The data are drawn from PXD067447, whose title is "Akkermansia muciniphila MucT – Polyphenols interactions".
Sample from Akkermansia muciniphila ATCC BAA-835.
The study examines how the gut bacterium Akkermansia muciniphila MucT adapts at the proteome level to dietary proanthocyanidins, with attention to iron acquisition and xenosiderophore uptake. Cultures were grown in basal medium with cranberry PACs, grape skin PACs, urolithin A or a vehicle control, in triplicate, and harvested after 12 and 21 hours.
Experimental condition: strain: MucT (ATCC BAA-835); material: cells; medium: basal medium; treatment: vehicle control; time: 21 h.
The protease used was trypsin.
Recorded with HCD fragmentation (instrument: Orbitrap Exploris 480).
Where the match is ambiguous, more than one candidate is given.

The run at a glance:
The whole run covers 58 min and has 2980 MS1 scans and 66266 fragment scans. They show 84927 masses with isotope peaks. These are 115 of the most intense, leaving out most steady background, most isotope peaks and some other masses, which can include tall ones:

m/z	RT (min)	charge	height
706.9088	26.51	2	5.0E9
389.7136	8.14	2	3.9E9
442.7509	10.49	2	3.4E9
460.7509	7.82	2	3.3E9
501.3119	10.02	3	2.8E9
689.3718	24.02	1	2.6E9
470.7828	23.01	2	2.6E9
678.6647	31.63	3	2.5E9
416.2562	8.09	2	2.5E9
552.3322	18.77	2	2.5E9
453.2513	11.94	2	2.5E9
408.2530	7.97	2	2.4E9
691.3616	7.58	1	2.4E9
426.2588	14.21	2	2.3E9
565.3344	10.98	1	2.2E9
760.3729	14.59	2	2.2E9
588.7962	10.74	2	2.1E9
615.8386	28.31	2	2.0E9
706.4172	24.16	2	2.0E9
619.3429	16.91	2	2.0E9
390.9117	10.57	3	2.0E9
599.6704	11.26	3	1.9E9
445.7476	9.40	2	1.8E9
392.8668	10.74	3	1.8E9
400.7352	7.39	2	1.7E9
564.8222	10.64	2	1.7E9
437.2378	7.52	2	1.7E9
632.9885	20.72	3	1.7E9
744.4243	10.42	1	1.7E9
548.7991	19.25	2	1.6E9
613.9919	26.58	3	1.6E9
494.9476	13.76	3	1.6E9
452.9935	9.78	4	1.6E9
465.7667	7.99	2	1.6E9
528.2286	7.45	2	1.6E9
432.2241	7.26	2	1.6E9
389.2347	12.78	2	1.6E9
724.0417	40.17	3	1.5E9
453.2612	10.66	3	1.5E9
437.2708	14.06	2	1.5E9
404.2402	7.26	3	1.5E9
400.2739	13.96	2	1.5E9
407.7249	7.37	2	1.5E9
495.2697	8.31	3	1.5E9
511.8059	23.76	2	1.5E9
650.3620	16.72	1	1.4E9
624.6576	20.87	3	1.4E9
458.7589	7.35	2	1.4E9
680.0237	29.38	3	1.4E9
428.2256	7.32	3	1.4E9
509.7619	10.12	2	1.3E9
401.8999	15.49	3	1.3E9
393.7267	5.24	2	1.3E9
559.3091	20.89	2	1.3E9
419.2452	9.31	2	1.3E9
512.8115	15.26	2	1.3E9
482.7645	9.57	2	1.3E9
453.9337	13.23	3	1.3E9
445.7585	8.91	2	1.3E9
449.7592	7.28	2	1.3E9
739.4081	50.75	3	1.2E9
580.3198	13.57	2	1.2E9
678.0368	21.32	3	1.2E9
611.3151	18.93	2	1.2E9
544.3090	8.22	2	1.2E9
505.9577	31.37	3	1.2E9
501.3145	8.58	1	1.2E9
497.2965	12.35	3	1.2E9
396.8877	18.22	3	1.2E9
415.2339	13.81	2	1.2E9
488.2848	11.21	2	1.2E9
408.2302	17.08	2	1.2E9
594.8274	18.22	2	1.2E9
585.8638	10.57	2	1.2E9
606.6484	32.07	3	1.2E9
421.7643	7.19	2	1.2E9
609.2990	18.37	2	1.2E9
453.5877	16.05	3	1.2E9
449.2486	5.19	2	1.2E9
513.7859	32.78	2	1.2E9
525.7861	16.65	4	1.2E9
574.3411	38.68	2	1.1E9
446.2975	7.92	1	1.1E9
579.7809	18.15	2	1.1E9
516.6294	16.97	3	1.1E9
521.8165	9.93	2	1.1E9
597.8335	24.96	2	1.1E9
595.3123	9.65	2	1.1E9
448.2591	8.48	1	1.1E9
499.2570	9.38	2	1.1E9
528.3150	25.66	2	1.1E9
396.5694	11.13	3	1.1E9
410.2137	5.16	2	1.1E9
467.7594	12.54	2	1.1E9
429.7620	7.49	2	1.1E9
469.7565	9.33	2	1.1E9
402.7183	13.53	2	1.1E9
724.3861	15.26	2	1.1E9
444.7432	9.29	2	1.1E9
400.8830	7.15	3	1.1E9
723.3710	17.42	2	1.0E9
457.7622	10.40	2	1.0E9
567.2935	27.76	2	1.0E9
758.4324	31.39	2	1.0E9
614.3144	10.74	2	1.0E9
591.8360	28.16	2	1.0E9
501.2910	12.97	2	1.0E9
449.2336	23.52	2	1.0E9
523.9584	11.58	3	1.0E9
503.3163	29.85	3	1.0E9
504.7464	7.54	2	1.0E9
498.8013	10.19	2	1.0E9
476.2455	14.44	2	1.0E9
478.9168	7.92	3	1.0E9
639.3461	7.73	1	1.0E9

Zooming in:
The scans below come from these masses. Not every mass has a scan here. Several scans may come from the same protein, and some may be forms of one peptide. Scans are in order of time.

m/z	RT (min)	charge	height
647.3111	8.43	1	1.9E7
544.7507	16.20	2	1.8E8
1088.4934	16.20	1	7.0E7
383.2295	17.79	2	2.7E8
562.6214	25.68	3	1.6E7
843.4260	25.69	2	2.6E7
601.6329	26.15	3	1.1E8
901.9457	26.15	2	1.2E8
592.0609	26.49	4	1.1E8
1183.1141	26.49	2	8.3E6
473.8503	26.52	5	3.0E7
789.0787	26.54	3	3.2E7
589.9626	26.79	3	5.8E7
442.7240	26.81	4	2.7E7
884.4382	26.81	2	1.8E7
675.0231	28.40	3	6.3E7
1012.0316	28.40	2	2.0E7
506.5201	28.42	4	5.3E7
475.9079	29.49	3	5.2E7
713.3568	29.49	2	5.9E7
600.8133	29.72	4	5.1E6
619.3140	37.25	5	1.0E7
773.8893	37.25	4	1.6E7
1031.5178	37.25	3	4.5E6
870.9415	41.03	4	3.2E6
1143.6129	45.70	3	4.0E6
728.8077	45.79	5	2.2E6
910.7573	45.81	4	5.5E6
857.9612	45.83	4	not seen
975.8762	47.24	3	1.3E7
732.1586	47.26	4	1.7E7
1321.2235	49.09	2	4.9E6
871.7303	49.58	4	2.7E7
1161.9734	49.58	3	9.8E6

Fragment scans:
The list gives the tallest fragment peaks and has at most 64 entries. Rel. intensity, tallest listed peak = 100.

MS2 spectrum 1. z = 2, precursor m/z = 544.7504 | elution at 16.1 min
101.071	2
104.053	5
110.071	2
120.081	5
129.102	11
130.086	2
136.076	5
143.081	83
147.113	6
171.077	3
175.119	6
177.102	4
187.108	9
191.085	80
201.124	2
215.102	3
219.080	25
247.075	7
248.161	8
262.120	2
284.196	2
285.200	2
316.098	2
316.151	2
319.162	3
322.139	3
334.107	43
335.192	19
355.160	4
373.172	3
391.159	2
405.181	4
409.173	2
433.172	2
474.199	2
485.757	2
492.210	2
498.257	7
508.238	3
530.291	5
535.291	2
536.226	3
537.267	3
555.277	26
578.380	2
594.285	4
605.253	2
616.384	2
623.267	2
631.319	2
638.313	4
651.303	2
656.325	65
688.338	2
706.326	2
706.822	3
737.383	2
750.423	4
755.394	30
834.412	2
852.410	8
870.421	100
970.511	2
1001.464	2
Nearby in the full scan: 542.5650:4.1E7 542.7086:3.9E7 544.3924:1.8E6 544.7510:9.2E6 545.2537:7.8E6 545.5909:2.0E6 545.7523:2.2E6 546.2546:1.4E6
Peptide: SMDVTGYSTK [high]
Source protein: 3-oxoacyl-[acyl-carrier-protein] synthase 2 (Amuc_1327, B2UKM8)
Peaks accounted for: 104.053 = Imm-M, 129.102 = y1-H2O, 130.086 = y1-NH3, 136.076 = Imm-Y, 147.113 = y1, 187.108 = internal-DV-CO, 191.085 = a2, 201.124 = internal-VT, 215.102 = internal-DV, 219.080 = b2, 247.075 = internal-MD, 248.161 = y2, 316.098 = b3-H2O, 316.151 = internal-DVT, 322.139 = internal-TGY, 334.107 = b3, 335.192 = y3, 373.172 = internal-DVTG, 405.181 = a4, 409.173 = internal-TGYS, 433.172 = b4, 498.257 = y4, 537.267 = y5-H2O, 555.277 = y5, 638.313 = y6-H2O, 656.325 = y6, 737.383 = y7-H2O, 755.394 = y7, 852.410 = y8-H2O, 870.421 = y8, 1001.464 = y9

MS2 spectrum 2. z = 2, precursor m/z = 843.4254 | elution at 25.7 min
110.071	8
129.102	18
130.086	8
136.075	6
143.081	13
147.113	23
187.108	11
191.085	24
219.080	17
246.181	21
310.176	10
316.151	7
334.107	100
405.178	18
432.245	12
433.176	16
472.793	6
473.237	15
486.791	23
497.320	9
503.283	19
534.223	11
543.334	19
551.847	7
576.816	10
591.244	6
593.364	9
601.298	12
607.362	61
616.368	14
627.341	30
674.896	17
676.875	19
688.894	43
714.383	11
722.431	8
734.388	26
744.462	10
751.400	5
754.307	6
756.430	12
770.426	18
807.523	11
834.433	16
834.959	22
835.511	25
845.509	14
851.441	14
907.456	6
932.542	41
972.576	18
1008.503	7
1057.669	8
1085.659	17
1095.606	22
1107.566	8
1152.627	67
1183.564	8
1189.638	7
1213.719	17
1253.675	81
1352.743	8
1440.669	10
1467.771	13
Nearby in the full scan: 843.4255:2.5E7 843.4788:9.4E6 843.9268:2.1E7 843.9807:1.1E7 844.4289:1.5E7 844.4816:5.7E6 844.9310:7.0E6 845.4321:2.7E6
Against scan 1, the neutral mass is about 597.35 Da heavier. The peaks in common include scan 1's b2, b3, b4 and y1. Shifted by that mass: that scan's y2 to 845.509 (y8 here), y3 to 932.542 (y9 here), y4 to 1095.606 (y10 here), y5 to 1152.627 (y11 here), y6 to 1253.675 (y12 here).
Peptide: SMDVTGYSTKIAGEVK [high]
Source protein: 3-oxoacyl-[acyl-carrier-protein] synthase 2 (Amuc_1327, B2UKM8)
Peaks accounted for: 129.102 = y1-H2O, 130.086 = y1-NH3, 136.075 = Imm-Y, 147.113 = y1, 191.085 = a2, 219.080 = b2, 246.181 = y2, 316.151 = internal-DVT, 334.107 = b3, 405.178 = a4, 432.245 = y4, 433.176 = b4, 503.283 = y5, 534.223 = b5, 576.816 = y11 2+, 591.244 = b6, 616.368 = y6, 627.341 = y12 2+, 676.875 = y13 2+, 734.388 = y14 2+, 744.462 = y7, 754.307 = b7, 845.509 = y8, 932.542 = y9, 1095.606 = y10, 1152.627 = y11, 1183.564 = b11, 1253.675 = y12, 1352.743 = y13, 1440.669 = b14, 1467.771 = y14
Likely also present: LRLNPQIHLQYYK/2 at m/z 843.48, with 310.176 = y2, 473.237 = y3, 497.320 = b4, 601.298 = y4, 714.383 = y5, 722.431 = b6, 835.511 = b7, 851.441 = y6, 972.576 = b8, 1085.659 = b9, 1189.638 = y9, 1213.719 = b10

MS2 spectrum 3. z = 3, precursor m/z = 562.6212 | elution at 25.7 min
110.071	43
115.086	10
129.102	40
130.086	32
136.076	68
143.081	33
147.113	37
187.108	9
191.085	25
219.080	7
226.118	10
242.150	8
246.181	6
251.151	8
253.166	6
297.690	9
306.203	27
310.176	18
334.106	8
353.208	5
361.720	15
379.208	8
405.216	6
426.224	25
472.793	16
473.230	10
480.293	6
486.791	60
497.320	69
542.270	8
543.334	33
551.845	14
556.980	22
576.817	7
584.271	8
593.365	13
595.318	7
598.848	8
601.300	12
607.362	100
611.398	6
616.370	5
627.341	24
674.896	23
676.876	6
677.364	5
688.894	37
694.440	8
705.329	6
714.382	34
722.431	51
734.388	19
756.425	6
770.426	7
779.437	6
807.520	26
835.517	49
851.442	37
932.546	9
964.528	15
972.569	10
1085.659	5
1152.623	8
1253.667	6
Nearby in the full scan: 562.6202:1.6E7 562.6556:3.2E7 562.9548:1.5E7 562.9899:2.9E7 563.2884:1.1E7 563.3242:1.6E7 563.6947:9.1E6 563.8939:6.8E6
Same neutral mass as scan 2, in a different charge state and at about the same time. Shared peaks include that scan's y6, y9, y11, y11 2+, y12, y12 2+, y13 2+ and y14 2+.
Peptide: SMDVTGYSTKIAGEVK [high]
Source protein: 3-oxoacyl-[acyl-carrier-protein] synthase 2 (Amuc_1327, B2UKM8)
Peaks accounted for: 129.102 = y1-H2O, 130.086 = y1-NH3, 136.076 = Imm-Y, 147.113 = y1, 191.085 = a2, 219.080 = b2, 242.150 = internal-IAG, 246.181 = y2, 334.106 = b3, 576.817 = y11 2+, 616.370 = y6, 627.341 = y12 2+, 676.876 = y13 2+, 734.388 = y14 2+, 932.546 = y9, 1152.623 = y11, 1253.667 = y12
Likely also present: LRLNPQIHLQYYK/3 at m/z 562.66, with 310.176 = y2, 497.320 = b4, 601.300 = y4, 714.382 = y5, 722.431 = b6, 835.517 = b7, 851.442 = y6, 964.528 = y7, 972.569 = b8, 1085.659 = b9

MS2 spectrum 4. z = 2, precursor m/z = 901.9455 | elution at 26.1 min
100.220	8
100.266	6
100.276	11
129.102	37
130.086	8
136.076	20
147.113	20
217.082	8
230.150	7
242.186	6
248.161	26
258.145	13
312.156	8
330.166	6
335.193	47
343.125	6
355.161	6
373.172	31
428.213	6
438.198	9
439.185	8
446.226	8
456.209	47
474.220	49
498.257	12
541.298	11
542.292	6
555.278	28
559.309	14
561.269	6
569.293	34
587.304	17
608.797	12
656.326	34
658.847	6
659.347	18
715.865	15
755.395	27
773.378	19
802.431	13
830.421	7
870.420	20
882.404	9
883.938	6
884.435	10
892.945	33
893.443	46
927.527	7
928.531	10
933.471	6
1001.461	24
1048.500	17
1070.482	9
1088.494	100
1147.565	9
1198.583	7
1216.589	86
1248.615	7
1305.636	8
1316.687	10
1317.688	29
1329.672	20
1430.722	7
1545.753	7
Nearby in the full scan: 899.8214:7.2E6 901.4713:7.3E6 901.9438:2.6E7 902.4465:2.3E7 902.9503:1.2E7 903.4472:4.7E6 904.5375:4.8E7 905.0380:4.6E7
Compared with scan 1, the neutral mass is about 714.39 Da heavier. Shared peaks include scan 1's y2, y3, y4, y5, y6, y7, y8 and y9. Moved by the same mass: scan 1's b2 to 933.471 (b9 here), b3 to 1048.500 (b10 here), b4 to 1147.565 (b11 here).
Peptide: SGIDTIKSMDVTGYSTK [high]
Source protein: 3-oxoacyl-[acyl-carrier-protein] synthase 2 (Amuc_1327, B2UKM8)
Peaks accounted for: 129.102 = y1-H2O, 130.086 = y1-NH3, 136.076 = Imm-Y, 147.113 = y1, 217.082 = internal-DT, 230.150 = a3, 242.186 = internal-IK, 248.161 = y2, 258.145 = b3, 312.156 = internal-IDT-H2O, 330.166 = internal-IDT, 335.193 = y3, 355.161 = b4-H2O, 373.172 = b4, 446.226 = a5, 456.209 = b5-H2O, 474.220 = b5, 498.257 = y4, 555.278 = y5, 559.309 = a6, 569.293 = b6-H2O, 587.304 = b6, 608.797 = y11 2+, 656.326 = y6, 715.865 = y13 2+, 755.395 = y7, 773.378 = y14 2+, 802.431 = b8, 870.420 = y8, 892.945 = precursor-H2O 2+, 893.443 = precursor-H2O 2+ 13C, 933.471 = b9, 1001.461 = y9, 1048.500 = b10, 1070.482 = y10-H2O, 1088.494 = y10, 1147.565 = b11, 1198.583 = y11-H2O, 1216.589 = y11, 1248.615 = b12, 1305.636 = b13, 1329.672 = y12, 1430.722 = y13, 1545.753 = y14

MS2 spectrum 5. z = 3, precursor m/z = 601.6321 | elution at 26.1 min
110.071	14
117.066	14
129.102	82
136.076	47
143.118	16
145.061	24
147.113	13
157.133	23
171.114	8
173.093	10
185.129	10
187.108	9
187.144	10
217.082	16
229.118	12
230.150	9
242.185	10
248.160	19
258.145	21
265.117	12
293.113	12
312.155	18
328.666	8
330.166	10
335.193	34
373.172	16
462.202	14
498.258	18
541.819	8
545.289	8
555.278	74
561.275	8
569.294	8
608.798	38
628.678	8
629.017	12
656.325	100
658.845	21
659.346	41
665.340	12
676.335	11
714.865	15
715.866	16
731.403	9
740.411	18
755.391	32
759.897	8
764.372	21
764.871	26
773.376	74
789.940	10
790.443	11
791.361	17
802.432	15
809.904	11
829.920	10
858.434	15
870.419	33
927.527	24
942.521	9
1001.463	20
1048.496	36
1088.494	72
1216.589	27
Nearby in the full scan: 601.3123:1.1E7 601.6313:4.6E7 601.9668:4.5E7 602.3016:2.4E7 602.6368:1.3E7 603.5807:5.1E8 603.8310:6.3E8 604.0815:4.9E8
Same neutral mass as scan 4, at another charge and at about the same time. Recurring here: that scan's y7, y8, y9, y10, y11, y11 2+, y13 2+ and y14 2+.
Peptide: SGIDTIKSMDVTGYSTK [high]
Source protein: 3-oxoacyl-[acyl-carrier-protein] synthase 2 (Amuc_1327, B2UKM8)
Peaks accounted for: 117.066 = a2, 129.102 = y1-H2O, 136.076 = Imm-Y, 143.118 = internal-GI-CO, 145.061 = b2, 147.113 = y1, 171.114 = internal-GI, 217.082 = internal-DT, 229.118 = internal-ID, 230.150 = a3, 242.185 = internal-IK, 248.160 = y2, 258.145 = b3, 312.155 = internal-IDT-H2O, 328.666 = y6 2+, 330.166 = internal-IDT, 335.193 = y3, 373.172 = b4, 462.202 = internal-KSMD, 498.258 = y4, 555.278 = y5, 569.294 = b6-H2O, 608.798 = y11 2+, 656.325 = y6, 665.340 = y12 2+, 715.866 = y13 2+, 755.391 = y7, 764.372 = y14-H2O 2+, 764.871 = y14-NH3 2+, 773.376 = y14 2+, 802.432 = b8, 829.920 = y15 2+, 858.434 = y16 2+, 870.419 = y8, 1001.463 = y9, 1048.496 = b10, 1088.494 = y10, 1216.589 = y11

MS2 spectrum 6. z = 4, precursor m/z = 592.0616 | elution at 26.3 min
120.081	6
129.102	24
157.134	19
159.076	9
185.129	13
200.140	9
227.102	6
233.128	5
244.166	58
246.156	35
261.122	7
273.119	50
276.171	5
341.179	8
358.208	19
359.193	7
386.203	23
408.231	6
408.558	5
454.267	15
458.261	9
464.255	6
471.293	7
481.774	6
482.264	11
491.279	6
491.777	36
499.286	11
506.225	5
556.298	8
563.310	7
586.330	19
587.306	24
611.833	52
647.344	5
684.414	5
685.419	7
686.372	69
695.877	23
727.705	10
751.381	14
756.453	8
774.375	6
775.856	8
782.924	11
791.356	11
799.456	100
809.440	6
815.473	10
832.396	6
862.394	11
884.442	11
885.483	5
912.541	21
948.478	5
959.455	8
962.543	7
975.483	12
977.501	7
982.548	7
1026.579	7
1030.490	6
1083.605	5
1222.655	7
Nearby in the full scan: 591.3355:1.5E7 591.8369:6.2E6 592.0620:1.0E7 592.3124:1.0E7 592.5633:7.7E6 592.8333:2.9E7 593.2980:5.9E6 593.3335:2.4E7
Peptide: IAGEVKDFDPAPYFKTPKDAR [high]
Source protein: 3-oxoacyl-[acyl-carrier-protein] synthase 2 (Amuc_1327, B2UKM8)
Peaks accounted for: 120.081 = Imm-F, 157.134 = a2, 185.129 = b2, 246.156 = y2, 464.255 = y12 3+, 481.774 = y8 2+, 506.225 = internal-KDFD, 563.310 = y9 2+, 586.330 = y5, 611.833 = y10 2+, 647.344 = y11 2+, 695.877 = y12 2+, 727.705 = y19 3+, 751.381 = y20 3+, 815.473 = y7, 884.442 = y15 2+, 948.478 = y16 2+, 962.543 = y8, 975.483 = b9, 1222.655 = y10
Likely also present: TGNILVEVDPK/2 at m/z 592.83, with 159.076 = b2, 244.166 = y2, 273.119 = b3, 359.193 = y3, 386.203 = b4, 458.261 = y4, 499.286 = b5, 587.306 = y5, 686.372 = y6, 799.456 = y7, 912.541 = y8, 1026.579 = y9, 1083.605 = y10

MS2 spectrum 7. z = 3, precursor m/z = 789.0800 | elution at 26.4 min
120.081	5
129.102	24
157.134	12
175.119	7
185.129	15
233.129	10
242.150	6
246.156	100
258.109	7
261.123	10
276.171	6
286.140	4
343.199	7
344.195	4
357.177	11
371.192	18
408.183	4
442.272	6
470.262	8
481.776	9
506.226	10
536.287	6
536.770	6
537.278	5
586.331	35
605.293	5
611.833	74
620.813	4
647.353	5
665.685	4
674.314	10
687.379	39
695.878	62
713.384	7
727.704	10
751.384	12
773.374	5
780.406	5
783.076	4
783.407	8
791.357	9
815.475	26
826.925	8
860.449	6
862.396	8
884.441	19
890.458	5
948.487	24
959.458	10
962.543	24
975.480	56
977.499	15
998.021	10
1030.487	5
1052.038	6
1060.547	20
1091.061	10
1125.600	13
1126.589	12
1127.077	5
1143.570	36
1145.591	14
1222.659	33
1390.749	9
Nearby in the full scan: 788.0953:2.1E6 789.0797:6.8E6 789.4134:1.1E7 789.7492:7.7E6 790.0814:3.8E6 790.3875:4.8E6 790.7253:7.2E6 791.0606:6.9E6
Same neutral mass as scan 6, in a different charge state and at about the same time. The peaks in common include that scan's y10, y10 2+, y11 2+, y12 2+, y15 2+, y16 2+, y19 3+ and y20 3+.
Peptide: IAGEVKDFDPAPYFKTPKDAR [high]
Source protein: 3-oxoacyl-[acyl-carrier-protein] synthase 2 (Amuc_1327, B2UKM8)
Peaks accounted for: 120.081 = Imm-F, 157.134 = a2, 175.119 = y1, 185.129 = b2, 233.129 = internal-PY-CO, 242.150 = b3, 246.156 = y2, 258.109 = internal-AGE, 261.123 = internal-PY, 276.171 = internal-FK, 286.140 = internal-GEV, 343.199 = a4, 344.195 = y6 2+, 357.177 = internal-AGEV, 371.192 = b4, 470.262 = b5, 481.776 = y8 2+, 506.226 = internal-KDFD, 536.287 = internal-PYFK, 536.770 = b10 2+, 586.331 = y5, 611.833 = y10 2+, 620.813 = b12 2+, 647.353 = y11 2+, 687.379 = y6, 695.878 = y12 2+, 713.384 = b7, 727.704 = y19 3+, 751.384 = y20 3+, 783.076 = precursor-H2O 3+, 783.407 = precursor-NH3 3+, 815.475 = y7, 826.925 = y14 2+, 860.449 = b8, 884.441 = y15 2+, 890.458 = b16 2+, 948.487 = y16 2+, 962.543 = y8, 975.480 = b9, 998.021 = y17 2+, 1060.547 = b19 2+, 1091.061 = y19 2+, 1125.600 = y9, 1143.570 = b11, 1222.659 = y10, 1390.749 = y12

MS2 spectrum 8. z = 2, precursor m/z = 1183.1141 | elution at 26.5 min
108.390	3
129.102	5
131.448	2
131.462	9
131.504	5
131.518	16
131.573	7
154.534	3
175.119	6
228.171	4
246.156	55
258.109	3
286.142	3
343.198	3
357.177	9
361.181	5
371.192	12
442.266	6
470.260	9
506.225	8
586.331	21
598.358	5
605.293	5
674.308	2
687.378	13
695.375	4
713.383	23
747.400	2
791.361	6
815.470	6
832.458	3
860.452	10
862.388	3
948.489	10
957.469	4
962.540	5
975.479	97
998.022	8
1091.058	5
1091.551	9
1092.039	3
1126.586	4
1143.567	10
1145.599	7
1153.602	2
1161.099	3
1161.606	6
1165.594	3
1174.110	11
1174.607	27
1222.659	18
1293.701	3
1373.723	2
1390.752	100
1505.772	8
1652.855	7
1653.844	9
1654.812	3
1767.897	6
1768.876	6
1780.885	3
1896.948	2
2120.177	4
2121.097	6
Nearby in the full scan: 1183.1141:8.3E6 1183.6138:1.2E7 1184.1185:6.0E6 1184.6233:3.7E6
Same neutral mass as scan 6, in a different charge state and at about the same time. The peaks in common include that scan's b9, y2, y5, y7, y8, y10 and y16 2+.
Peptide: IAGEVKDFDPAPYFKTPKDAR [high]
Source protein: 3-oxoacyl-[acyl-carrier-protein] synthase 2 (Amuc_1327, B2UKM8)
Peaks accounted for: 175.119 = y1, 228.171 = internal-VK, 246.156 = y2, 258.109 = internal-AGE, 286.142 = internal-GEV, 343.198 = a4, 357.177 = internal-AGEV, 361.181 = y3, 371.192 = b4, 442.266 = a5, 470.260 = b5, 506.225 = internal-KDFD, 586.331 = y5, 598.358 = b6, 687.378 = y6, 695.375 = b7-H2O, 713.383 = b7, 815.470 = y7, 832.458 = a8, 860.452 = b8, 948.489 = y16 2+, 957.469 = b9-H2O, 962.540 = y8, 975.479 = b9, 998.022 = y17 2+, 1091.058 = y19 2+, 1091.551 = y19 2+ 13C, 1126.586 = y20 2+, 1143.567 = b11, 1174.110 = precursor-H2O 2+, 1174.607 = precursor-NH3 2+, 1222.659 = y10, 1293.701 = y11, 1373.723 = y12-NH3, 1390.752 = y12, 1505.772 = y13, 1652.855 = y14

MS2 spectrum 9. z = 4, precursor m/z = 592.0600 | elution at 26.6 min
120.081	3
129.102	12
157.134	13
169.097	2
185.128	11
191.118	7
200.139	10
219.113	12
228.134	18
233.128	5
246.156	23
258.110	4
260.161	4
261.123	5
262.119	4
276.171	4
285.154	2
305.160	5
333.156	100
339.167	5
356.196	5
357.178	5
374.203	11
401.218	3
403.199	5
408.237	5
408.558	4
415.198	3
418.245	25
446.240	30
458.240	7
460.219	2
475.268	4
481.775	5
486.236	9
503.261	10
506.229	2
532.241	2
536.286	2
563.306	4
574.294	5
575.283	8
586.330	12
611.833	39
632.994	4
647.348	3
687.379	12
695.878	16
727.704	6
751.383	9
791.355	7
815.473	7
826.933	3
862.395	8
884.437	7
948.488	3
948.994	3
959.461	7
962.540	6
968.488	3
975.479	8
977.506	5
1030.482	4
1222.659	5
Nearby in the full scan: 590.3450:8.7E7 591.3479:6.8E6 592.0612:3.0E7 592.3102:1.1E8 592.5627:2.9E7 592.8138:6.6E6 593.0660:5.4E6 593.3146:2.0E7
Same neutral mass as scan 8, at another charge and at about the same time. Shared peaks include that scan's b9, y2, y5, y6, y7, y8, y10 and y16 2+.
Peptide: IAGEVKDFDPAPYFKTPKDAR [high]
Source protein: 3-oxoacyl-[acyl-carrier-protein] synthase 2 (Amuc_1327, B2UKM8)
Peaks accounted for: 120.081 = Imm-F, 157.134 = a2, 185.128 = b2, 246.156 = y2, 258.110 = internal-AGE, 285.154 = y5-NH3 2+, 357.178 = internal-AGEV, 408.237 = y7 2+, 481.775 = y8 2+, 506.229 = internal-KDFD, 536.286 = internal-PYFK, 563.306 = y9 2+, 586.330 = y5, 611.833 = y10 2+, 647.348 = y11 2+, 687.379 = y6, 695.878 = y12 2+, 727.704 = y19 3+, 751.383 = y20 3+, 815.473 = y7, 826.933 = y14 2+, 884.437 = y15 2+, 948.488 = y16 2+, 948.994 = y16 2+ 13C, 962.540 = y8, 975.479 = b9, 1222.659 = y10

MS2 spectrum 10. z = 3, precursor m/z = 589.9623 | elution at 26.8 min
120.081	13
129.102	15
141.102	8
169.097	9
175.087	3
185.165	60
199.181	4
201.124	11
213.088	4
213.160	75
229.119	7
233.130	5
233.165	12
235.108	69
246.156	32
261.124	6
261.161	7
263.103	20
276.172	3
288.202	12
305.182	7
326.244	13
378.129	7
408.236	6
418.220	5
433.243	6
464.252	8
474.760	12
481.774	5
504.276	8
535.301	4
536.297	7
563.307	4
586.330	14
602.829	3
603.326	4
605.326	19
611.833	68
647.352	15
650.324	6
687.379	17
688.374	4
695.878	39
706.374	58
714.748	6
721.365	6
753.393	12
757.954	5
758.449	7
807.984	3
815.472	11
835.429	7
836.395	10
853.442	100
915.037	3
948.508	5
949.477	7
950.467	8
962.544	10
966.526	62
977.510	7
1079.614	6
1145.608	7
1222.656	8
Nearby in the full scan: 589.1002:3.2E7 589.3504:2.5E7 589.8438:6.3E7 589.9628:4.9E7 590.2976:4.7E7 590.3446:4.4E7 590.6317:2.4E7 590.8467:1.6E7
Compared with scan 9, the neutral mass is about 597.35 Da lighter. Recurring here: that scan's y7, y8, y8 2+, y9 2+, y10, y10 2+, y11 2+ and y12 2+. Shifted by that mass: that scan's b9 to 378.129 (b3 here).
Peptide: DFDPAPYFKTPKDAR [high]
Source protein: 3-oxoacyl-[acyl-carrier-protein] synthase 2 (Amuc_1327, B2UKM8)
Peaks accounted for: 120.081 = Imm-F, 235.108 = a2, 246.156 = y2, 263.103 = b2, 378.129 = b3, 464.252 = y12 3+, 481.774 = y8 2+, 563.307 = y9 2+, 586.330 = y5, 602.829 = y10-H2O 2+, 603.326 = y10-H2O 2+ 13C, 611.833 = y10 2+, 647.352 = y11 2+, 687.379 = y6, 695.878 = y12 2+, 753.393 = y13 2+, 815.472 = y7, 962.544 = y8, 1222.656 = y10
Likely also present: VLIFTTAQSAK/2 at m/z 589.84, with 213.160 = b2, 305.182 = y3, 326.244 = b3, 433.243 = y4, 504.276 = y5, 605.326 = y6, 706.374 = y7, 853.442 = y8, 966.526 = y9, 1079.614 = y10

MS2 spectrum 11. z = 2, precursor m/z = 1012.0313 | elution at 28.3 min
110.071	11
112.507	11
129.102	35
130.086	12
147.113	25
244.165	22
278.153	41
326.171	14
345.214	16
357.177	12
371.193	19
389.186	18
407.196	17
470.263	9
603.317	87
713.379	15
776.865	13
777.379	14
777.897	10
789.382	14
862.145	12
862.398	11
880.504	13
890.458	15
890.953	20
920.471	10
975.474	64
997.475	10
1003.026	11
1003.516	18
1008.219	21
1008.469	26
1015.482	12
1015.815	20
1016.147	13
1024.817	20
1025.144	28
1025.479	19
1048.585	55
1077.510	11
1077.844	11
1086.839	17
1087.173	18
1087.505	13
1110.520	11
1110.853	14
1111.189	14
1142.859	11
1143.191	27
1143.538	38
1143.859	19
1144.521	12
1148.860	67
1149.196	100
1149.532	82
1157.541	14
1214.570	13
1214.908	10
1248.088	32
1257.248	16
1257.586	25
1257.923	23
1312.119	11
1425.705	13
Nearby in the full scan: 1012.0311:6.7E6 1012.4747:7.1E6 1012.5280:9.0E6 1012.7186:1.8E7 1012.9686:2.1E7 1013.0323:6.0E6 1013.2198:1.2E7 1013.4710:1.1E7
Compared with scan 9, the neutral mass is about 342.16 Da lighter. The peaks in common include scan 9's b9. Moved by the same mass: scan 9's y5 to 244.165 (y2 here), y6 to 345.214 (y3 here), y10 to 880.504 (y7 here).
Peptide: IAGEVKDFDPAPYFKTPK [high]
Source protein: 3-oxoacyl-[acyl-carrier-protein] synthase 2 (Amuc_1327, B2UKM8)
Peaks accounted for: 129.102 = y1-H2O, 130.086 = y1-NH3, 147.113 = y1, 244.165 = y2, 345.214 = y3, 357.177 = internal-AGEV, 371.193 = b4, 470.263 = b5, 713.379 = b7, 880.504 = y7, 890.458 = b16 2+, 890.953 = b16 2+ 13C, 975.474 = b9, 1003.026 = precursor-H2O 2+, 1003.516 = precursor-NH3 2+, 1048.585 = y9, 1425.705 = y12

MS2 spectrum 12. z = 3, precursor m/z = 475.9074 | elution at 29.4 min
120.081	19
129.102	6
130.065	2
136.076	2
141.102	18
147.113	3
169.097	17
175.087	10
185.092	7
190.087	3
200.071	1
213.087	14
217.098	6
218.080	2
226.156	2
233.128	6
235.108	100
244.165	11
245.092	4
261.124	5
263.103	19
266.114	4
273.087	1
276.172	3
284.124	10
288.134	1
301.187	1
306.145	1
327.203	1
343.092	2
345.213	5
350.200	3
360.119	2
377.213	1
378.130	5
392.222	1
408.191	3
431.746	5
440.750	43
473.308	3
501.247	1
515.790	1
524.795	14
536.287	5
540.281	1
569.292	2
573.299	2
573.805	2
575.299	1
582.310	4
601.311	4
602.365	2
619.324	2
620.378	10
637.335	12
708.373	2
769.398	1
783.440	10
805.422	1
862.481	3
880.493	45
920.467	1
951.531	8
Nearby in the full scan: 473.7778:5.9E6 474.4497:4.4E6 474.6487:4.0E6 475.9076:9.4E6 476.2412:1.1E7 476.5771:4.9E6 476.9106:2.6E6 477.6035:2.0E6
Relative to scan 10, the neutral mass is about 342.16 Da lighter. Shared peaks include scan 10's b2 and b3. Shifted by that mass, divided by the ion's charge: scan 10's y5 to 244.165 (y2 here), y6 to 345.213 (y3 here), y7 to 473.308 (y4 here), y8 to 620.378 (y5 here), y9 2+ to 392.222 (y6 2+ here).
Peptide: DFDPAPYFKTPK [high]
Source protein: 3-oxoacyl-[acyl-carrier-protein] synthase 2 (Amuc_1327, B2UKM8)
Peaks accounted for: 120.081 = Imm-F, 129.102 = y1-H2O, 136.076 = Imm-Y, 141.102 = internal-PA-CO, 147.113 = y1, 169.097 = internal-PA, 185.092 = internal-DP-CO, 213.087 = internal-DP, 226.156 = y2-H2O, 233.128 = internal-PY-CO, 235.108 = a2, 244.165 = y2, 245.092 = b2-H2O, 261.124 = internal-PY, 263.103 = b2, 276.172 = internal-FK, 284.124 = internal-DPA, 327.203 = y3-H2O, 345.213 = y3, 350.200 = y9 3+, 360.119 = b3-H2O, 378.130 = b3, 392.222 = y6 2+, 408.191 = internal-PYF, 431.746 = y7-H2O 2+, 440.750 = y7 2+, 473.308 = y4, 515.790 = y9-H2O 2+, 524.795 = y9 2+, 536.287 = internal-PYFK, 540.281 = internal-YFKT, 573.299 = y10-H2O 2+, 573.805 = y10-H2O 2+ 13C, 582.310 = y10 2+, 602.365 = y5-H2O, 620.378 = y5, 637.335 = internal-PYFKT, 783.440 = y6, 862.481 = y7-H2O, 880.493 = y7, 951.531 = y8

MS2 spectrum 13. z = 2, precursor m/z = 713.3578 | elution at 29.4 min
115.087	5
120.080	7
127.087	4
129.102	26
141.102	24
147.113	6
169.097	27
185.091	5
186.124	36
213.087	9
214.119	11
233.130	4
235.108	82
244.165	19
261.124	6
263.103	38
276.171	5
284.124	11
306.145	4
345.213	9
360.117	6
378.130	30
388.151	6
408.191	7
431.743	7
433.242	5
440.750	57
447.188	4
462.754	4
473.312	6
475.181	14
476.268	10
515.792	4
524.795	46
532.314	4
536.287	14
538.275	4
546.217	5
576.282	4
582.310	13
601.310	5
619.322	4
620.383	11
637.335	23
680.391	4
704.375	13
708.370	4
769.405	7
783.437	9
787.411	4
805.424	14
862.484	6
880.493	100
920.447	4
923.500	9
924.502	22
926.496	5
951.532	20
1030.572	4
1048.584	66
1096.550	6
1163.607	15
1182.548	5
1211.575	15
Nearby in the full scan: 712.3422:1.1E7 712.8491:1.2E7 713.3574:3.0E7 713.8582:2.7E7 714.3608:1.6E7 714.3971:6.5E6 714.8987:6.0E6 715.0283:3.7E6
The same neutral mass as scan 12, at another charge and at about the same time. The peaks in common include scan 12's y4, y5, y6, y7, y7 2+, y8, y9 2+ and y10 2+.
Peptide: DFDPAPYFKTPK [high]
Source protein: 3-oxoacyl-[acyl-carrier-protein] synthase 2 (Amuc_1327, B2UKM8)
Peaks accounted for: 120.080 = Imm-F, 129.102 = y1-H2O, 141.102 = internal-PA-CO, 147.113 = y1, 169.097 = internal-PA, 185.091 = internal-DP-CO, 213.087 = internal-DP, 233.130 = internal-PY-CO, 235.108 = a2, 244.165 = y2, 261.124 = internal-PY, 263.103 = b2, 276.171 = internal-FK, 284.124 = internal-DPA, 345.213 = y3, 360.117 = b3-H2O, 378.130 = b3, 408.191 = internal-PYF, 431.743 = y7-H2O 2+, 440.750 = y7 2+, 447.188 = a4, 473.312 = y4, 475.181 = b4, 476.268 = y8 2+, 515.792 = y9-H2O 2+, 524.795 = y9 2+, 536.287 = internal-PYFK, 546.217 = b5, 576.282 = internal-PAPYF, 582.310 = y10 2+, 620.383 = y5, 637.335 = internal-PYFKT, 704.375 = internal-PAPYFK, 783.437 = y6, 862.484 = y7-H2O, 880.493 = y7, 951.532 = y8, 1030.572 = y9-H2O, 1048.584 = y9, 1163.607 = y10, 1182.548 = b10

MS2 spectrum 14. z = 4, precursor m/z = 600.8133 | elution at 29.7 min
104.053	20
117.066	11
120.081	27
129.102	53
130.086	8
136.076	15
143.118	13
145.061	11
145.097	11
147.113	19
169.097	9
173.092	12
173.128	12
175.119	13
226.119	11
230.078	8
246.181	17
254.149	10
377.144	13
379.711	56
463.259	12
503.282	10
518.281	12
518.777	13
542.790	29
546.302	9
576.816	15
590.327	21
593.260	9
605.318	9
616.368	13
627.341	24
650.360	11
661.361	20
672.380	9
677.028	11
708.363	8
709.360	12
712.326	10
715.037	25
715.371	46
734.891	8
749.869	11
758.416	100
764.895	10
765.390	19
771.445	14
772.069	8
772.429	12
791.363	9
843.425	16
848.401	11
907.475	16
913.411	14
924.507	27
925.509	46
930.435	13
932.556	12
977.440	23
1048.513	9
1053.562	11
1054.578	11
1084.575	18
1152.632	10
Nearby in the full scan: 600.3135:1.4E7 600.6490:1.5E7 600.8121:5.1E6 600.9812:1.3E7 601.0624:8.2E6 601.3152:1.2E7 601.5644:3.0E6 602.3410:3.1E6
Compared with scan 4, this peptide measures about 597.35 Da heavier. Shared peaks include that scan's y1. Moved by the same mass, divided by the ion's charge: scan 4's y5 to 1152.632 (y11 here), y11 2+ to 907.475 (y17 2+ here).
Peptide: SGIDTIKSMDVTGYSTKIAGEVK [high]
Source protein: 3-oxoacyl-[acyl-carrier-protein] synthase 2 (Amuc_1327, B2UKM8)
Peaks accounted for: 104.053 = Imm-M, 117.066 = a2, 129.102 = y1-H2O, 130.086 = y1-NH3, 136.076 = Imm-Y, 145.061 = b2, 147.113 = y1, 246.181 = y2, 503.282 = y5, 576.816 = y11 2+, 605.318 = y17 3+, 616.368 = y6, 627.341 = y12 2+, 715.037 = y20 3+, 715.371 = y20 3+ 13C, 843.425 = y16 2+, 907.475 = y17 2+, 1152.632 = y11
Likely also present: MKIALDVMGGDNAPDINVDGAKR/4 at m/z 600.81, with 175.119 = y1, 546.302 = y5, 672.380 = b6, 771.445 = b7, 1084.575 = y10

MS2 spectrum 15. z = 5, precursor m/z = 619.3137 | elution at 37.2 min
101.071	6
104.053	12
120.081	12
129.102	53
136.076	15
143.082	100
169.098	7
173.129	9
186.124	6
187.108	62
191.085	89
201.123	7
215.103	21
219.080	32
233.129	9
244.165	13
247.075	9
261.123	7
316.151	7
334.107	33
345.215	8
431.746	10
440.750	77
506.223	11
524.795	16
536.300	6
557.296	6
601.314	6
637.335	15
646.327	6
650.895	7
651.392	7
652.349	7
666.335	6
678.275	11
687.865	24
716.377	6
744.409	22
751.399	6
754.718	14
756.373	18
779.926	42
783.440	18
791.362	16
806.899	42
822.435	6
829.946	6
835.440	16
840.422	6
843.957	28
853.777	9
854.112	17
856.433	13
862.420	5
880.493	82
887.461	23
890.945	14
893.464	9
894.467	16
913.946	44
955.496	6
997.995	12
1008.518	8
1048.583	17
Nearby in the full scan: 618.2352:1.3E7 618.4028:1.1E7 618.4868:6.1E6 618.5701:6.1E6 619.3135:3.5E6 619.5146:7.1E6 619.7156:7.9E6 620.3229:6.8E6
Relative to scan 11, this peptide measures about 1069.48 Da heavier. Recurring here: scan 11's y2, y3, y7 and y9.
Peptide: SMDVTGYSTKIAGEVKDFDPAPYFKTPK [fairly high]
Source protein: 3-oxoacyl-[acyl-carrier-protein] synthase 2 (Amuc_1327, B2UKM8)
Peaks accounted for: 104.053 = Imm-M, 120.081 = Imm-F, 129.102 = y1-H2O, 136.076 = Imm-Y, 191.085 = a2, 219.080 = b2, 244.165 = y2, 316.151 = internal-DVT, 334.107 = b3, 345.215 = y3, 431.746 = y7-H2O 2+, 440.750 = y7 2+, 506.223 = internal-KDFD, 524.795 = y9 2+, 637.335 = y17 3+, 751.399 = y20 3+, 783.440 = y6, 853.777 = y23 3+, 854.112 = y23 3+ 13C, 880.493 = y7, 887.461 = y24 3+, 955.496 = y17 2+, 1048.583 = y9

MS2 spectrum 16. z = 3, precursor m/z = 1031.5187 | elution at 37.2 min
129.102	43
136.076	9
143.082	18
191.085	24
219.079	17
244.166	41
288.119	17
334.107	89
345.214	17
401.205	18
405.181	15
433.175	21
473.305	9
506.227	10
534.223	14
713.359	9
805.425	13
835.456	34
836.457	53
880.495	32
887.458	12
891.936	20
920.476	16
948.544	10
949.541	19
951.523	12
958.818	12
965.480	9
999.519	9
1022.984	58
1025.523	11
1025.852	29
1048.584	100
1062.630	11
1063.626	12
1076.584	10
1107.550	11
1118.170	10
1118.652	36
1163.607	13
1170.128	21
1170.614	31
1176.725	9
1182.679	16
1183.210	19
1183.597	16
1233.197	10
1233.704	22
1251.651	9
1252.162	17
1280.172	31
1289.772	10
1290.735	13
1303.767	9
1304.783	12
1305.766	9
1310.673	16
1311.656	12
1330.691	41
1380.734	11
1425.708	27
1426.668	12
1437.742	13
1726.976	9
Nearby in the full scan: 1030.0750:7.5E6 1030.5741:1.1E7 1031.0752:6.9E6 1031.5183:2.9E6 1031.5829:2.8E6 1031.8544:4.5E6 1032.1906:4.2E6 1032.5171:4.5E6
Same neutral mass as scan 15, in a different charge state and at about the same time. The peaks in common include that scan's b2, b3, y2, y3, y7 and y9.
Peptide: SMDVTGYSTKIAGEVKDFDPAPYFKTPK [high]
Source protein: 3-oxoacyl-[acyl-carrier-protein] synthase 2 (Amuc_1327, B2UKM8)
Peaks accounted for: 129.102 = y1-H2O, 136.076 = Imm-Y, 191.085 = a2, 219.079 = b2, 244.166 = y2, 334.107 = b3, 345.214 = y3, 405.181 = a4, 433.175 = b4, 473.305 = y4, 506.227 = a5, 534.223 = b5, 713.359 = y12 2+, 880.495 = y7, 891.936 = b17 2+, 920.476 = y25 3+, 951.523 = y8, 965.480 = b18 2+, 1022.984 = b19 2+, 1025.523 = precursor-H2O 3+, 1025.852 = precursor-NH3 3+, 1048.584 = y9, 1163.607 = y10, 1170.128 = y21 2+, 1251.651 = y22 2+, 1252.162 = y22 2+ 13C, 1280.172 = y23 2+, 1310.673 = y11, 1330.691 = y24 2+, 1425.708 = y12, 1437.742 = y26 2+

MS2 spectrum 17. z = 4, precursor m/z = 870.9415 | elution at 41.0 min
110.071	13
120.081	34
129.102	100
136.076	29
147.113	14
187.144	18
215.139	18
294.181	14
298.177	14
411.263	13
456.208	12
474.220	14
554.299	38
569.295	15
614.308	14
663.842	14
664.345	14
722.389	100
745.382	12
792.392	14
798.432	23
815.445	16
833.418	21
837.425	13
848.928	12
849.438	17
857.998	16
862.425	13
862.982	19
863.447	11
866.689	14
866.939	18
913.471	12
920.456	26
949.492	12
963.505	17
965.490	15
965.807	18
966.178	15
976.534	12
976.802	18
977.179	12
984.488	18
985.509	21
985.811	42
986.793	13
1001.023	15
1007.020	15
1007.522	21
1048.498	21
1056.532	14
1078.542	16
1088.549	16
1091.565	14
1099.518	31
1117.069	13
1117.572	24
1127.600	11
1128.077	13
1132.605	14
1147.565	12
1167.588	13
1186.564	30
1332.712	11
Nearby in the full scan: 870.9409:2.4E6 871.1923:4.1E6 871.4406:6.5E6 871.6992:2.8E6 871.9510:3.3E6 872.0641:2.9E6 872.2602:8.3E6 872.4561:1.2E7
Against scan 14, this peptide measures about 1080.51 Da heavier. Shared peaks include scan 14's y1. Moved by the same mass, divided by the ion's charge: scan 14's y11 2+ to 1117.069 (y20 2+ here), y12 2+ to 1167.588 (y21 2+ here), y17 3+ to 965.490 (y26 3+ here).
Peptide: SGIDTIKSMDVTGYSTKIAGEVKDFDPAPYFK [high]
Source protein: 3-oxoacyl-[acyl-carrier-protein] synthase 2 (Amuc_1327, B2UKM8)
Peaks accounted for: 120.081 = Imm-F, 129.102 = y1-H2O, 136.076 = Imm-Y, 147.113 = y1, 187.144 = internal-TI-CO, 215.139 = internal-TI, 294.181 = y2, 456.208 = b5-H2O, 474.220 = b5, 554.299 = y4, 569.295 = b6-H2O, 614.308 = y10 2+, 663.842 = y11 2+, 664.345 = y11 2+ 13C, 722.389 = y6, 792.392 = y14 2+, 837.425 = y7, 848.928 = y15 2+, 866.689 = precursor-NH3 4+, 866.939 = precursor-NH3 4+ 13C, 920.456 = b26 3+, 949.492 = b18 2+, 963.505 = y17 2+, 965.490 = y26 3+, 984.488 = y8, 1007.020 = y18 2+, 1007.522 = y18 2+ 13C, 1048.498 = b10, 1088.549 = y19 2+, 1099.518 = y9, 1117.069 = y20 2+, 1117.572 = y20 2+ 13C, 1147.565 = b11, 1167.588 = y21 2+

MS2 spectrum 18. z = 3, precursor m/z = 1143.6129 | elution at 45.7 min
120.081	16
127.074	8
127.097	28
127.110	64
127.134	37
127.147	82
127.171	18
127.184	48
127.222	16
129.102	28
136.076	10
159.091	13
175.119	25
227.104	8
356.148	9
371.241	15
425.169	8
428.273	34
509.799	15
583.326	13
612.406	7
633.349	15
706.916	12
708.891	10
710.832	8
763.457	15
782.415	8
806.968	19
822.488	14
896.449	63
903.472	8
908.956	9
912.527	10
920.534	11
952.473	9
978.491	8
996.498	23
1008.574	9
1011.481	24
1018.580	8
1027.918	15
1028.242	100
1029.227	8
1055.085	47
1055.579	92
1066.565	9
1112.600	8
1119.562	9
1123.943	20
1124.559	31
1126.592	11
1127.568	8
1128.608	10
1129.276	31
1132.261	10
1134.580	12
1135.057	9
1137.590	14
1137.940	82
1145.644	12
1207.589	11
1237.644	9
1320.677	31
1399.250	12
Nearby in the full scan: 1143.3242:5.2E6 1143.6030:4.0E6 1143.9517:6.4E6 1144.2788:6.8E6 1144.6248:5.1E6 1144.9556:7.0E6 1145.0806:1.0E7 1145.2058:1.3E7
Peptide: MTDRRIVITGIGVISPLGNDLASTWEAMKAGR [low]
Source protein: 3-oxoacyl-[acyl-carrier-protein] synthase 2 (Amuc_1327, B2UKM8), if the peptide is right
Peaks accounted for: 159.091 = Imm-W, 175.119 = y1, 633.349 = y6, 706.916 = b13 2+, 763.457 = b14 2+, 806.968 = b15 2+, 908.956 = y17 2+, 952.473 = y18 2+, 1055.085 = b20 2+, 1055.579 = b20 2+ 13C, 1126.592 = b10-NH3, 1134.580 = y22-H2O 2+, 1137.590 = precursor-H2O 3+, 1137.940 = precursor-NH3 3+, 1207.589 = y11, 1320.677 = y12

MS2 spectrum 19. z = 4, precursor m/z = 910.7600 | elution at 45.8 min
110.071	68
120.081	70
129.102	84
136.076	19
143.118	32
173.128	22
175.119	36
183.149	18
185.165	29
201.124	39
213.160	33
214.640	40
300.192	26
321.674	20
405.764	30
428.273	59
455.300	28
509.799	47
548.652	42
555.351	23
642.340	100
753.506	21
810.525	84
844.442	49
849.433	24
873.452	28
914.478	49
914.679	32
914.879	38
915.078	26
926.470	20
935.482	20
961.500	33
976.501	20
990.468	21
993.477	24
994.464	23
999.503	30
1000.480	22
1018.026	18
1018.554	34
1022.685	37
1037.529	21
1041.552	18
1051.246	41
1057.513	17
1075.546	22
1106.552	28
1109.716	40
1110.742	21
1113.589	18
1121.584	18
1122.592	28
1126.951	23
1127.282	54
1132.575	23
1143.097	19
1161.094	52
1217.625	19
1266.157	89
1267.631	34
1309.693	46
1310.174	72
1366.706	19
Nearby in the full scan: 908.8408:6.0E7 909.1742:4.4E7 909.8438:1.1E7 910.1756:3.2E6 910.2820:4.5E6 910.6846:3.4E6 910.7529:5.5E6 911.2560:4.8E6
Peptide: RIVITGIGVISPLGNDLASTWEAMKAGRSGIDTIK [fairly high]
Source protein: 3-oxoacyl-[acyl-carrier-protein] synthase 2 (Amuc_1327, B2UKM8)
Peaks accounted for: 129.102 = y1-H2O, 300.192 = internal-VIS, 405.764 = b8 2+, 455.300 = b9 2+, 555.351 = b11 2+, 753.506 = b7, 810.525 = b8, 844.442 = y24 3+, 873.452 = y25 3+, 961.500 = y18 2+, 1018.026 = y19 2+, 1022.685 = b10, 1075.546 = y20 2+, 1109.716 = b11, 1132.575 = y21 2+, 1161.094 = y22 2+, 1217.625 = y23 2+, 1266.157 = y24 2+, 1309.693 = y25 2+

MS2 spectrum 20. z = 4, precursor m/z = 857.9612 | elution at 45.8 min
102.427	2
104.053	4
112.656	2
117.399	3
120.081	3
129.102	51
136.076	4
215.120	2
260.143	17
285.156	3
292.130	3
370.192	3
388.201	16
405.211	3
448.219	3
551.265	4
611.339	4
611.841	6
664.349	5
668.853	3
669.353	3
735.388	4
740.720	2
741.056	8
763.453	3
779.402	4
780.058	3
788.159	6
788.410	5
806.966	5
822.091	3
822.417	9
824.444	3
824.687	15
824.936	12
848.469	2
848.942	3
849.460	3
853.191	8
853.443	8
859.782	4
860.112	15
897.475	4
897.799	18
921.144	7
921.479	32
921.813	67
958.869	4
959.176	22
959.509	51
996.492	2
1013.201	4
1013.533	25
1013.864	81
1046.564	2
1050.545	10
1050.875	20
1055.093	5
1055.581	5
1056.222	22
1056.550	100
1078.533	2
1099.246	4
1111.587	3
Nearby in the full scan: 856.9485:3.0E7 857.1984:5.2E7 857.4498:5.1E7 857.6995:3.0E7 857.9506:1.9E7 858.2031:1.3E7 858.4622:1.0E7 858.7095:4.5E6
Peptide: MTDRRIVITGIGVISPLGNDLASTWEAMKAGR [low]
Source protein: 3-oxoacyl-[acyl-carrier-protein] synthase 2 (Amuc_1327, B2UKM8), if the peptide is right
Peaks accounted for: 104.053 = Imm-M, 763.453 = b14 2+, 806.966 = b15 2+, 853.443 = precursor-H2O 4+, 1046.564 = b20-NH3 2+, 1055.093 = b20 2+, 1078.533 = y21-NH3 2+
Likely also present: MKQYLALLEDVLSNGAGREDRTGTGTIGVFGR/4 at m/z 856.95, with 260.143 = b2, 388.201 = b3, 551.265 = b4, 664.349 = b5, 735.388 = b6, 848.469 = b7

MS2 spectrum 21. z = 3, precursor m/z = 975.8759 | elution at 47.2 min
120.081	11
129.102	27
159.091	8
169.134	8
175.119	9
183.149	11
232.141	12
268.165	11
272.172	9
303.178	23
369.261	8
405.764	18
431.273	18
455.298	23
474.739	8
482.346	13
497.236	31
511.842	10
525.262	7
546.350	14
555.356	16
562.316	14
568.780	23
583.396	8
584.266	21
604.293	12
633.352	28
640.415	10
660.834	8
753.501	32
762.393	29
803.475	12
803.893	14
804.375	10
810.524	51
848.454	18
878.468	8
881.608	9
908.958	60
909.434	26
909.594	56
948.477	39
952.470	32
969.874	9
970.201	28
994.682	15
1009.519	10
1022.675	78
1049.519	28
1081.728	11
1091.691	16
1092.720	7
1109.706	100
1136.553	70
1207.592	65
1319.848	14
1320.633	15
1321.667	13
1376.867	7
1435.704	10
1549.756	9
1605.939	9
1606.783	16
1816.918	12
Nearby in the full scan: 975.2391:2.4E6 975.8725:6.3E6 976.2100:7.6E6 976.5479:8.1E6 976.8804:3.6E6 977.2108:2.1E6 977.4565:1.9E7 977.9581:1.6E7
Relative to scan 19, the neutral mass is about 714.41 Da lighter. The peaks in common include scan 19's b7, b8, b8 2+, b9 2+, b10, b11 and b11 2+. Moved by the same mass, divided by the ion's charge: that scan's y18 2+ to 604.293 (y11 2+ here), y19 2+ to 660.834 (y12 2+ here), y22 2+ to 803.893 (y15 2+ here), y24 2+ to 908.958 (y17 2+ here), y25 2+ to 952.470 (y18 2+ here).
Peptide: RIVITGIGVISPLGNDLASTWEAMKAGR [high]
Source protein: 3-oxoacyl-[acyl-carrier-protein] synthase 2 (Amuc_1327, B2UKM8)
Peaks accounted for: 159.091 = Imm-W, 175.119 = y1, 232.141 = y2, 268.165 = internal-PLG, 303.178 = y3, 369.261 = b3, 405.764 = b8 2+, 431.273 = y4, 455.298 = b9 2+, 474.739 = y8 2+, 482.346 = b4, 497.236 = internal-PLGND, 511.842 = b10 2+, 525.262 = y9 2+, 546.350 = b11-H2O 2+, 555.356 = b11 2+, 562.316 = y5, 568.780 = y10 2+, 583.396 = b5, 604.293 = y11 2+, 633.352 = y6, 640.415 = b6, 660.834 = y12 2+, 753.501 = b7, 762.393 = y7, 803.475 = b16 2+, 803.893 = y15 2+, 810.524 = b8, 908.958 = y17 2+, 909.594 = b9, 948.477 = y8, 952.470 = y18 2+, 969.874 = precursor-H2O 3+, 970.201 = precursor-NH3 3+, 994.682 = a10, 1022.675 = b10, 1049.519 = y9, 1091.691 = b11-H2O, 1109.706 = b11, 1136.553 = y10, 1207.592 = y11, 1319.848 = b13, 1376.867 = b14, 1435.704 = y13, 1549.756 = y14, 1605.939 = b16, 1606.783 = y15, 1816.918 = y17

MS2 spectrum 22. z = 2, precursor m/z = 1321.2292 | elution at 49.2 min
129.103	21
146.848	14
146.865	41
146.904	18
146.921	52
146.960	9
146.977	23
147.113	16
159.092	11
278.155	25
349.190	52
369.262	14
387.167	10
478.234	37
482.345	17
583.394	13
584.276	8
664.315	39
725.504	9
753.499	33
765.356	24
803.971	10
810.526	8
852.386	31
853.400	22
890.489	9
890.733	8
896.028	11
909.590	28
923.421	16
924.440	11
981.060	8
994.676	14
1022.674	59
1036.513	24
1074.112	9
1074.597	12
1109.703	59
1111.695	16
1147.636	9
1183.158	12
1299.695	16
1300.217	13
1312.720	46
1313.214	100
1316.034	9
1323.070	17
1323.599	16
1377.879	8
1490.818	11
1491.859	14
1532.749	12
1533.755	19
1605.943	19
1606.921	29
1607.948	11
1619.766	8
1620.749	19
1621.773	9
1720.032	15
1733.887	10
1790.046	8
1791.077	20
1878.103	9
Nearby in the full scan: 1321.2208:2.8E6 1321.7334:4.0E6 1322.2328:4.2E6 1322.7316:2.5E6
Against scan 21, this peptide measures about 284.16 Da lighter. The peaks in common include that scan's b4, b5, b7, b8, b9, b10, b11 and b16. Shifted by that mass: scan 21's y4 to 147.113 (y1 here), y5 to 278.155 (y2 here), y6 to 349.190 (y3 here), y7 to 478.234 (y4 here), y8 to 664.315 (y5 here).
Peptide: RIVITGIGVISPLGNDLASTWEAMK [high]
Source protein: 3-oxoacyl-[acyl-carrier-protein] synthase 2 (Amuc_1327, B2UKM8)
Peaks accounted for: 129.103 = y1-H2O, 147.113 = y1, 159.092 = Imm-W, 278.155 = y2, 349.190 = y3, 369.262 = b3, 387.167 = internal-WEA, 478.234 = y4, 482.345 = b4, 583.394 = b5, 664.315 = y5, 725.504 = a7, 753.499 = b7, 765.356 = y6, 810.526 = b8, 852.386 = y7, 909.590 = b9, 923.421 = y8, 981.060 = b20-NH3 2+, 994.676 = a10, 1022.674 = b10, 1036.513 = y9, 1074.112 = b21-NH3 2+, 1109.703 = b11, 1312.720 = precursor-NH3 2+, 1313.214 = precursor-NH3 2+ 13C, 1532.749 = y14, 1533.755 = y14 13C, 1605.943 = b16, 1619.766 = y15, 1790.046 = b18

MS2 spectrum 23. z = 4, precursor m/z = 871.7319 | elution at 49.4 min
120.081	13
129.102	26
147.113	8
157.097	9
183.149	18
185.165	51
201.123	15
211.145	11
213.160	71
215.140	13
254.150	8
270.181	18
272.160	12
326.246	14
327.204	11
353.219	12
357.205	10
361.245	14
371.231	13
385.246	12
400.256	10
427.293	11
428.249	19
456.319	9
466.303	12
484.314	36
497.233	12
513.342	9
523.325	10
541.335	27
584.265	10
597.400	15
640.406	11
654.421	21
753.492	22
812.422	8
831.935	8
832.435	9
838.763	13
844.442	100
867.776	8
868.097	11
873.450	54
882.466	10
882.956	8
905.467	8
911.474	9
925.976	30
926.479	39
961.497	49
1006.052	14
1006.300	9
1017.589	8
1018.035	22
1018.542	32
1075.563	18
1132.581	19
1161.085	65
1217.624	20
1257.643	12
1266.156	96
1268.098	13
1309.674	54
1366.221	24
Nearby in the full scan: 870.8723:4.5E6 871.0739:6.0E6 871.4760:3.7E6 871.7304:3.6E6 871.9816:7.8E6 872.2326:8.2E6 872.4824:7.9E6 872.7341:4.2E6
Compared with scan 19, the neutral mass is about 156.11 Da lighter. Recurring here: scan 19's y20 2+, y21 2+, y22 2+, y23 2+, y24 2+, y24 3+, y25 2+ and y25 3+. Moved by the same mass: scan 19's b7 to 597.400 (b6 here), b8 to 654.421 (b7 here).
Peptide: IVITGIGVISPLGNDLASTWEAMKAGRSGIDTIK [high]
Source protein: 3-oxoacyl-[acyl-carrier-protein] synthase 2 (Amuc_1327, B2UKM8)
Peaks accounted for: 129.102 = y1-H2O, 147.113 = y1, 157.097 = internal-GV, 183.149 = internal-PL-CO, 185.165 = a2, 201.123 = internal-IS, 211.145 = internal-PL, 213.160 = b2, 215.140 = internal-IT, 254.150 = internal-ITG-H2O, 270.181 = internal-IGV, 272.160 = internal-ITG, 326.246 = b3, 327.204 = internal-GIGV, 361.245 = y3, 371.231 = internal-VITG, 385.246 = internal-ITGI, 427.293 = b4, 456.319 = a5, 466.303 = b5-H2O, 484.314 = b5, 497.233 = internal-PLGND, 597.400 = b6, 654.421 = b7, 753.492 = b8, 831.935 = y15 2+, 832.435 = y15 2+ 13C, 844.442 = y24 3+, 873.450 = y25 3+, 882.466 = y16 2+, 925.976 = y17 2+, 926.479 = y17 2+ 13C, 961.497 = y18 2+, 1017.589 = y10, 1018.035 = y19 2+, 1018.542 = y19 2+ 13C, 1075.563 = y20 2+, 1132.581 = y21 2+, 1161.085 = y22 2+, 1217.624 = y23 2+, 1257.643 = y24-NH3 2+, 1266.156 = y24 2+, 1309.674 = y25 2+, 1366.221 = y26 2+

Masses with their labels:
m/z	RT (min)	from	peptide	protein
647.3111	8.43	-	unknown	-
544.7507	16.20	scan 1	SMDVTGYSTK	3-oxoacyl-[acyl-carrier-protein] synthase 2 (B2UKM8)
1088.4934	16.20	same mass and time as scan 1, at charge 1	SMDVTGYSTK	3-oxoacyl-[acyl-carrier-protein] synthase 2 (B2UKM8)
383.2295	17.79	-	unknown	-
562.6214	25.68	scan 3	SMDVTGYSTKIAGEVK	3-oxoacyl-[acyl-carrier-protein] synthase 2 (B2UKM8)
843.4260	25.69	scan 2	SMDVTGYSTKIAGEVK	3-oxoacyl-[acyl-carrier-protein] synthase 2 (B2UKM8)
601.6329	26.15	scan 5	SGIDTIKSMDVTGYSTK	3-oxoacyl-[acyl-carrier-protein] synthase 2 (B2UKM8)
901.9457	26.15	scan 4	SGIDTIKSMDVTGYSTK	3-oxoacyl-[acyl-carrier-protein] synthase 2 (B2UKM8)
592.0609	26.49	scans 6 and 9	IAGEVKDFDPAPYFKTPKDAR	3-oxoacyl-[acyl-carrier-protein] synthase 2 (B2UKM8)
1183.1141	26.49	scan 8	IAGEVKDFDPAPYFKTPKDAR	3-oxoacyl-[acyl-carrier-protein] synthase 2 (B2UKM8)
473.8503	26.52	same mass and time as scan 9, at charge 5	IAGEVKDFDPAPYFKTPKDAR	3-oxoacyl-[acyl-carrier-protein] synthase 2 (B2UKM8)
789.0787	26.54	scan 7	IAGEVKDFDPAPYFKTPKDAR	3-oxoacyl-[acyl-carrier-protein] synthase 2 (B2UKM8)
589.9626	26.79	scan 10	DFDPAPYFKTPKDAR	3-oxoacyl-[acyl-carrier-protein] synthase 2 (B2UKM8)
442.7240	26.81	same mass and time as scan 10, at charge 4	DFDPAPYFKTPKDAR	3-oxoacyl-[acyl-carrier-protein] synthase 2 (B2UKM8)
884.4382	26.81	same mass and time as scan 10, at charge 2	DFDPAPYFKTPKDAR	3-oxoacyl-[acyl-carrier-protein] synthase 2 (B2UKM8)
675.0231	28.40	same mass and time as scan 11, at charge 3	IAGEVKDFDPAPYFKTPK	3-oxoacyl-[acyl-carrier-protein] synthase 2 (B2UKM8)
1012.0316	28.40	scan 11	IAGEVKDFDPAPYFKTPK	3-oxoacyl-[acyl-carrier-protein] synthase 2 (B2UKM8)
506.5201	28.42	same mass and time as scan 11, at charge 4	IAGEVKDFDPAPYFKTPK	3-oxoacyl-[acyl-carrier-protein] synthase 2 (B2UKM8)
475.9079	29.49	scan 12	DFDPAPYFKTPK	3-oxoacyl-[acyl-carrier-protein] synthase 2 (B2UKM8)
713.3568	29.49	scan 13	DFDPAPYFKTPK	3-oxoacyl-[acyl-carrier-protein] synthase 2 (B2UKM8)
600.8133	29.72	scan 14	SGIDTIKSMDVTGYSTKIAGEVK	3-oxoacyl-[acyl-carrier-protein] synthase 2 (B2UKM8)
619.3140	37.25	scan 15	SMDVTGYSTKIAGEVKDFDPAPYFKTPK	3-oxoacyl-[acyl-carrier-protein] synthase 2 (B2UKM8)
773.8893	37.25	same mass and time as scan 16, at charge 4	SMDVTGYSTKIAGEVKDFDPAPYFKTPK	3-oxoacyl-[acyl-carrier-protein] synthase 2 (B2UKM8)
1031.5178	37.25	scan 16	SMDVTGYSTKIAGEVKDFDPAPYFKTPK	3-oxoacyl-[acyl-carrier-protein] synthase 2 (B2UKM8)
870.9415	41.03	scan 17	SGIDTIKSMDVTGYSTKIAGEVKDFDPAPYFK	3-oxoacyl-[acyl-carrier-protein] synthase 2 (B2UKM8)
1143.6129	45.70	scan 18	MTDRRIVITGIGVISPLGNDLASTWEAMKAGR (uncertain)	3-oxoacyl-[acyl-carrier-protein] synthase 2 (B2UKM8), if the peptide is right
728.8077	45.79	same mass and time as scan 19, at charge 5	RIVITGIGVISPLGNDLASTWEAMKAGRSGIDTIK	3-oxoacyl-[acyl-carrier-protein] synthase 2 (B2UKM8)
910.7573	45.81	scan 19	RIVITGIGVISPLGNDLASTWEAMKAGRSGIDTIK	3-oxoacyl-[acyl-carrier-protein] synthase 2 (B2UKM8)
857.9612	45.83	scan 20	MTDRRIVITGIGVISPLGNDLASTWEAMKAGR (uncertain)	3-oxoacyl-[acyl-carrier-protein] synthase 2 (B2UKM8), if the peptide is right
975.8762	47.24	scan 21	RIVITGIGVISPLGNDLASTWEAMKAGR	3-oxoacyl-[acyl-carrier-protein] synthase 2 (B2UKM8)
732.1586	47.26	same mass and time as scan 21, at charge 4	RIVITGIGVISPLGNDLASTWEAMKAGR	3-oxoacyl-[acyl-carrier-protein] synthase 2 (B2UKM8)
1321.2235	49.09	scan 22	RIVITGIGVISPLGNDLASTWEAMK	3-oxoacyl-[acyl-carrier-protein] synthase 2 (B2UKM8)
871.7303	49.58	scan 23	IVITGIGVISPLGNDLASTWEAMKAGRSGIDTIK	3-oxoacyl-[acyl-carrier-protein] synthase 2 (B2UKM8)
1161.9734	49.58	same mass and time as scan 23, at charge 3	IVITGIGVISPLGNDLASTWEAMKAGRSGIDTIK	3-oxoacyl-[acyl-carrier-protein] synthase 2 (B2UKM8)

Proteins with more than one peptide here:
- Scans 1, 2, 3, 4, 5, 6, 7, 8, 9, 10, 11, 12, 13, 14, 15, 16, 17, 19, 21, 22 and 23: 14 peptides of 3-oxoacyl-[acyl-carrier-protein] synthase 2 (Amuc_1327, B2UKM8). These scans cover residues 5-70 of its 415 residues. Scans 18 and 20 may belong here too.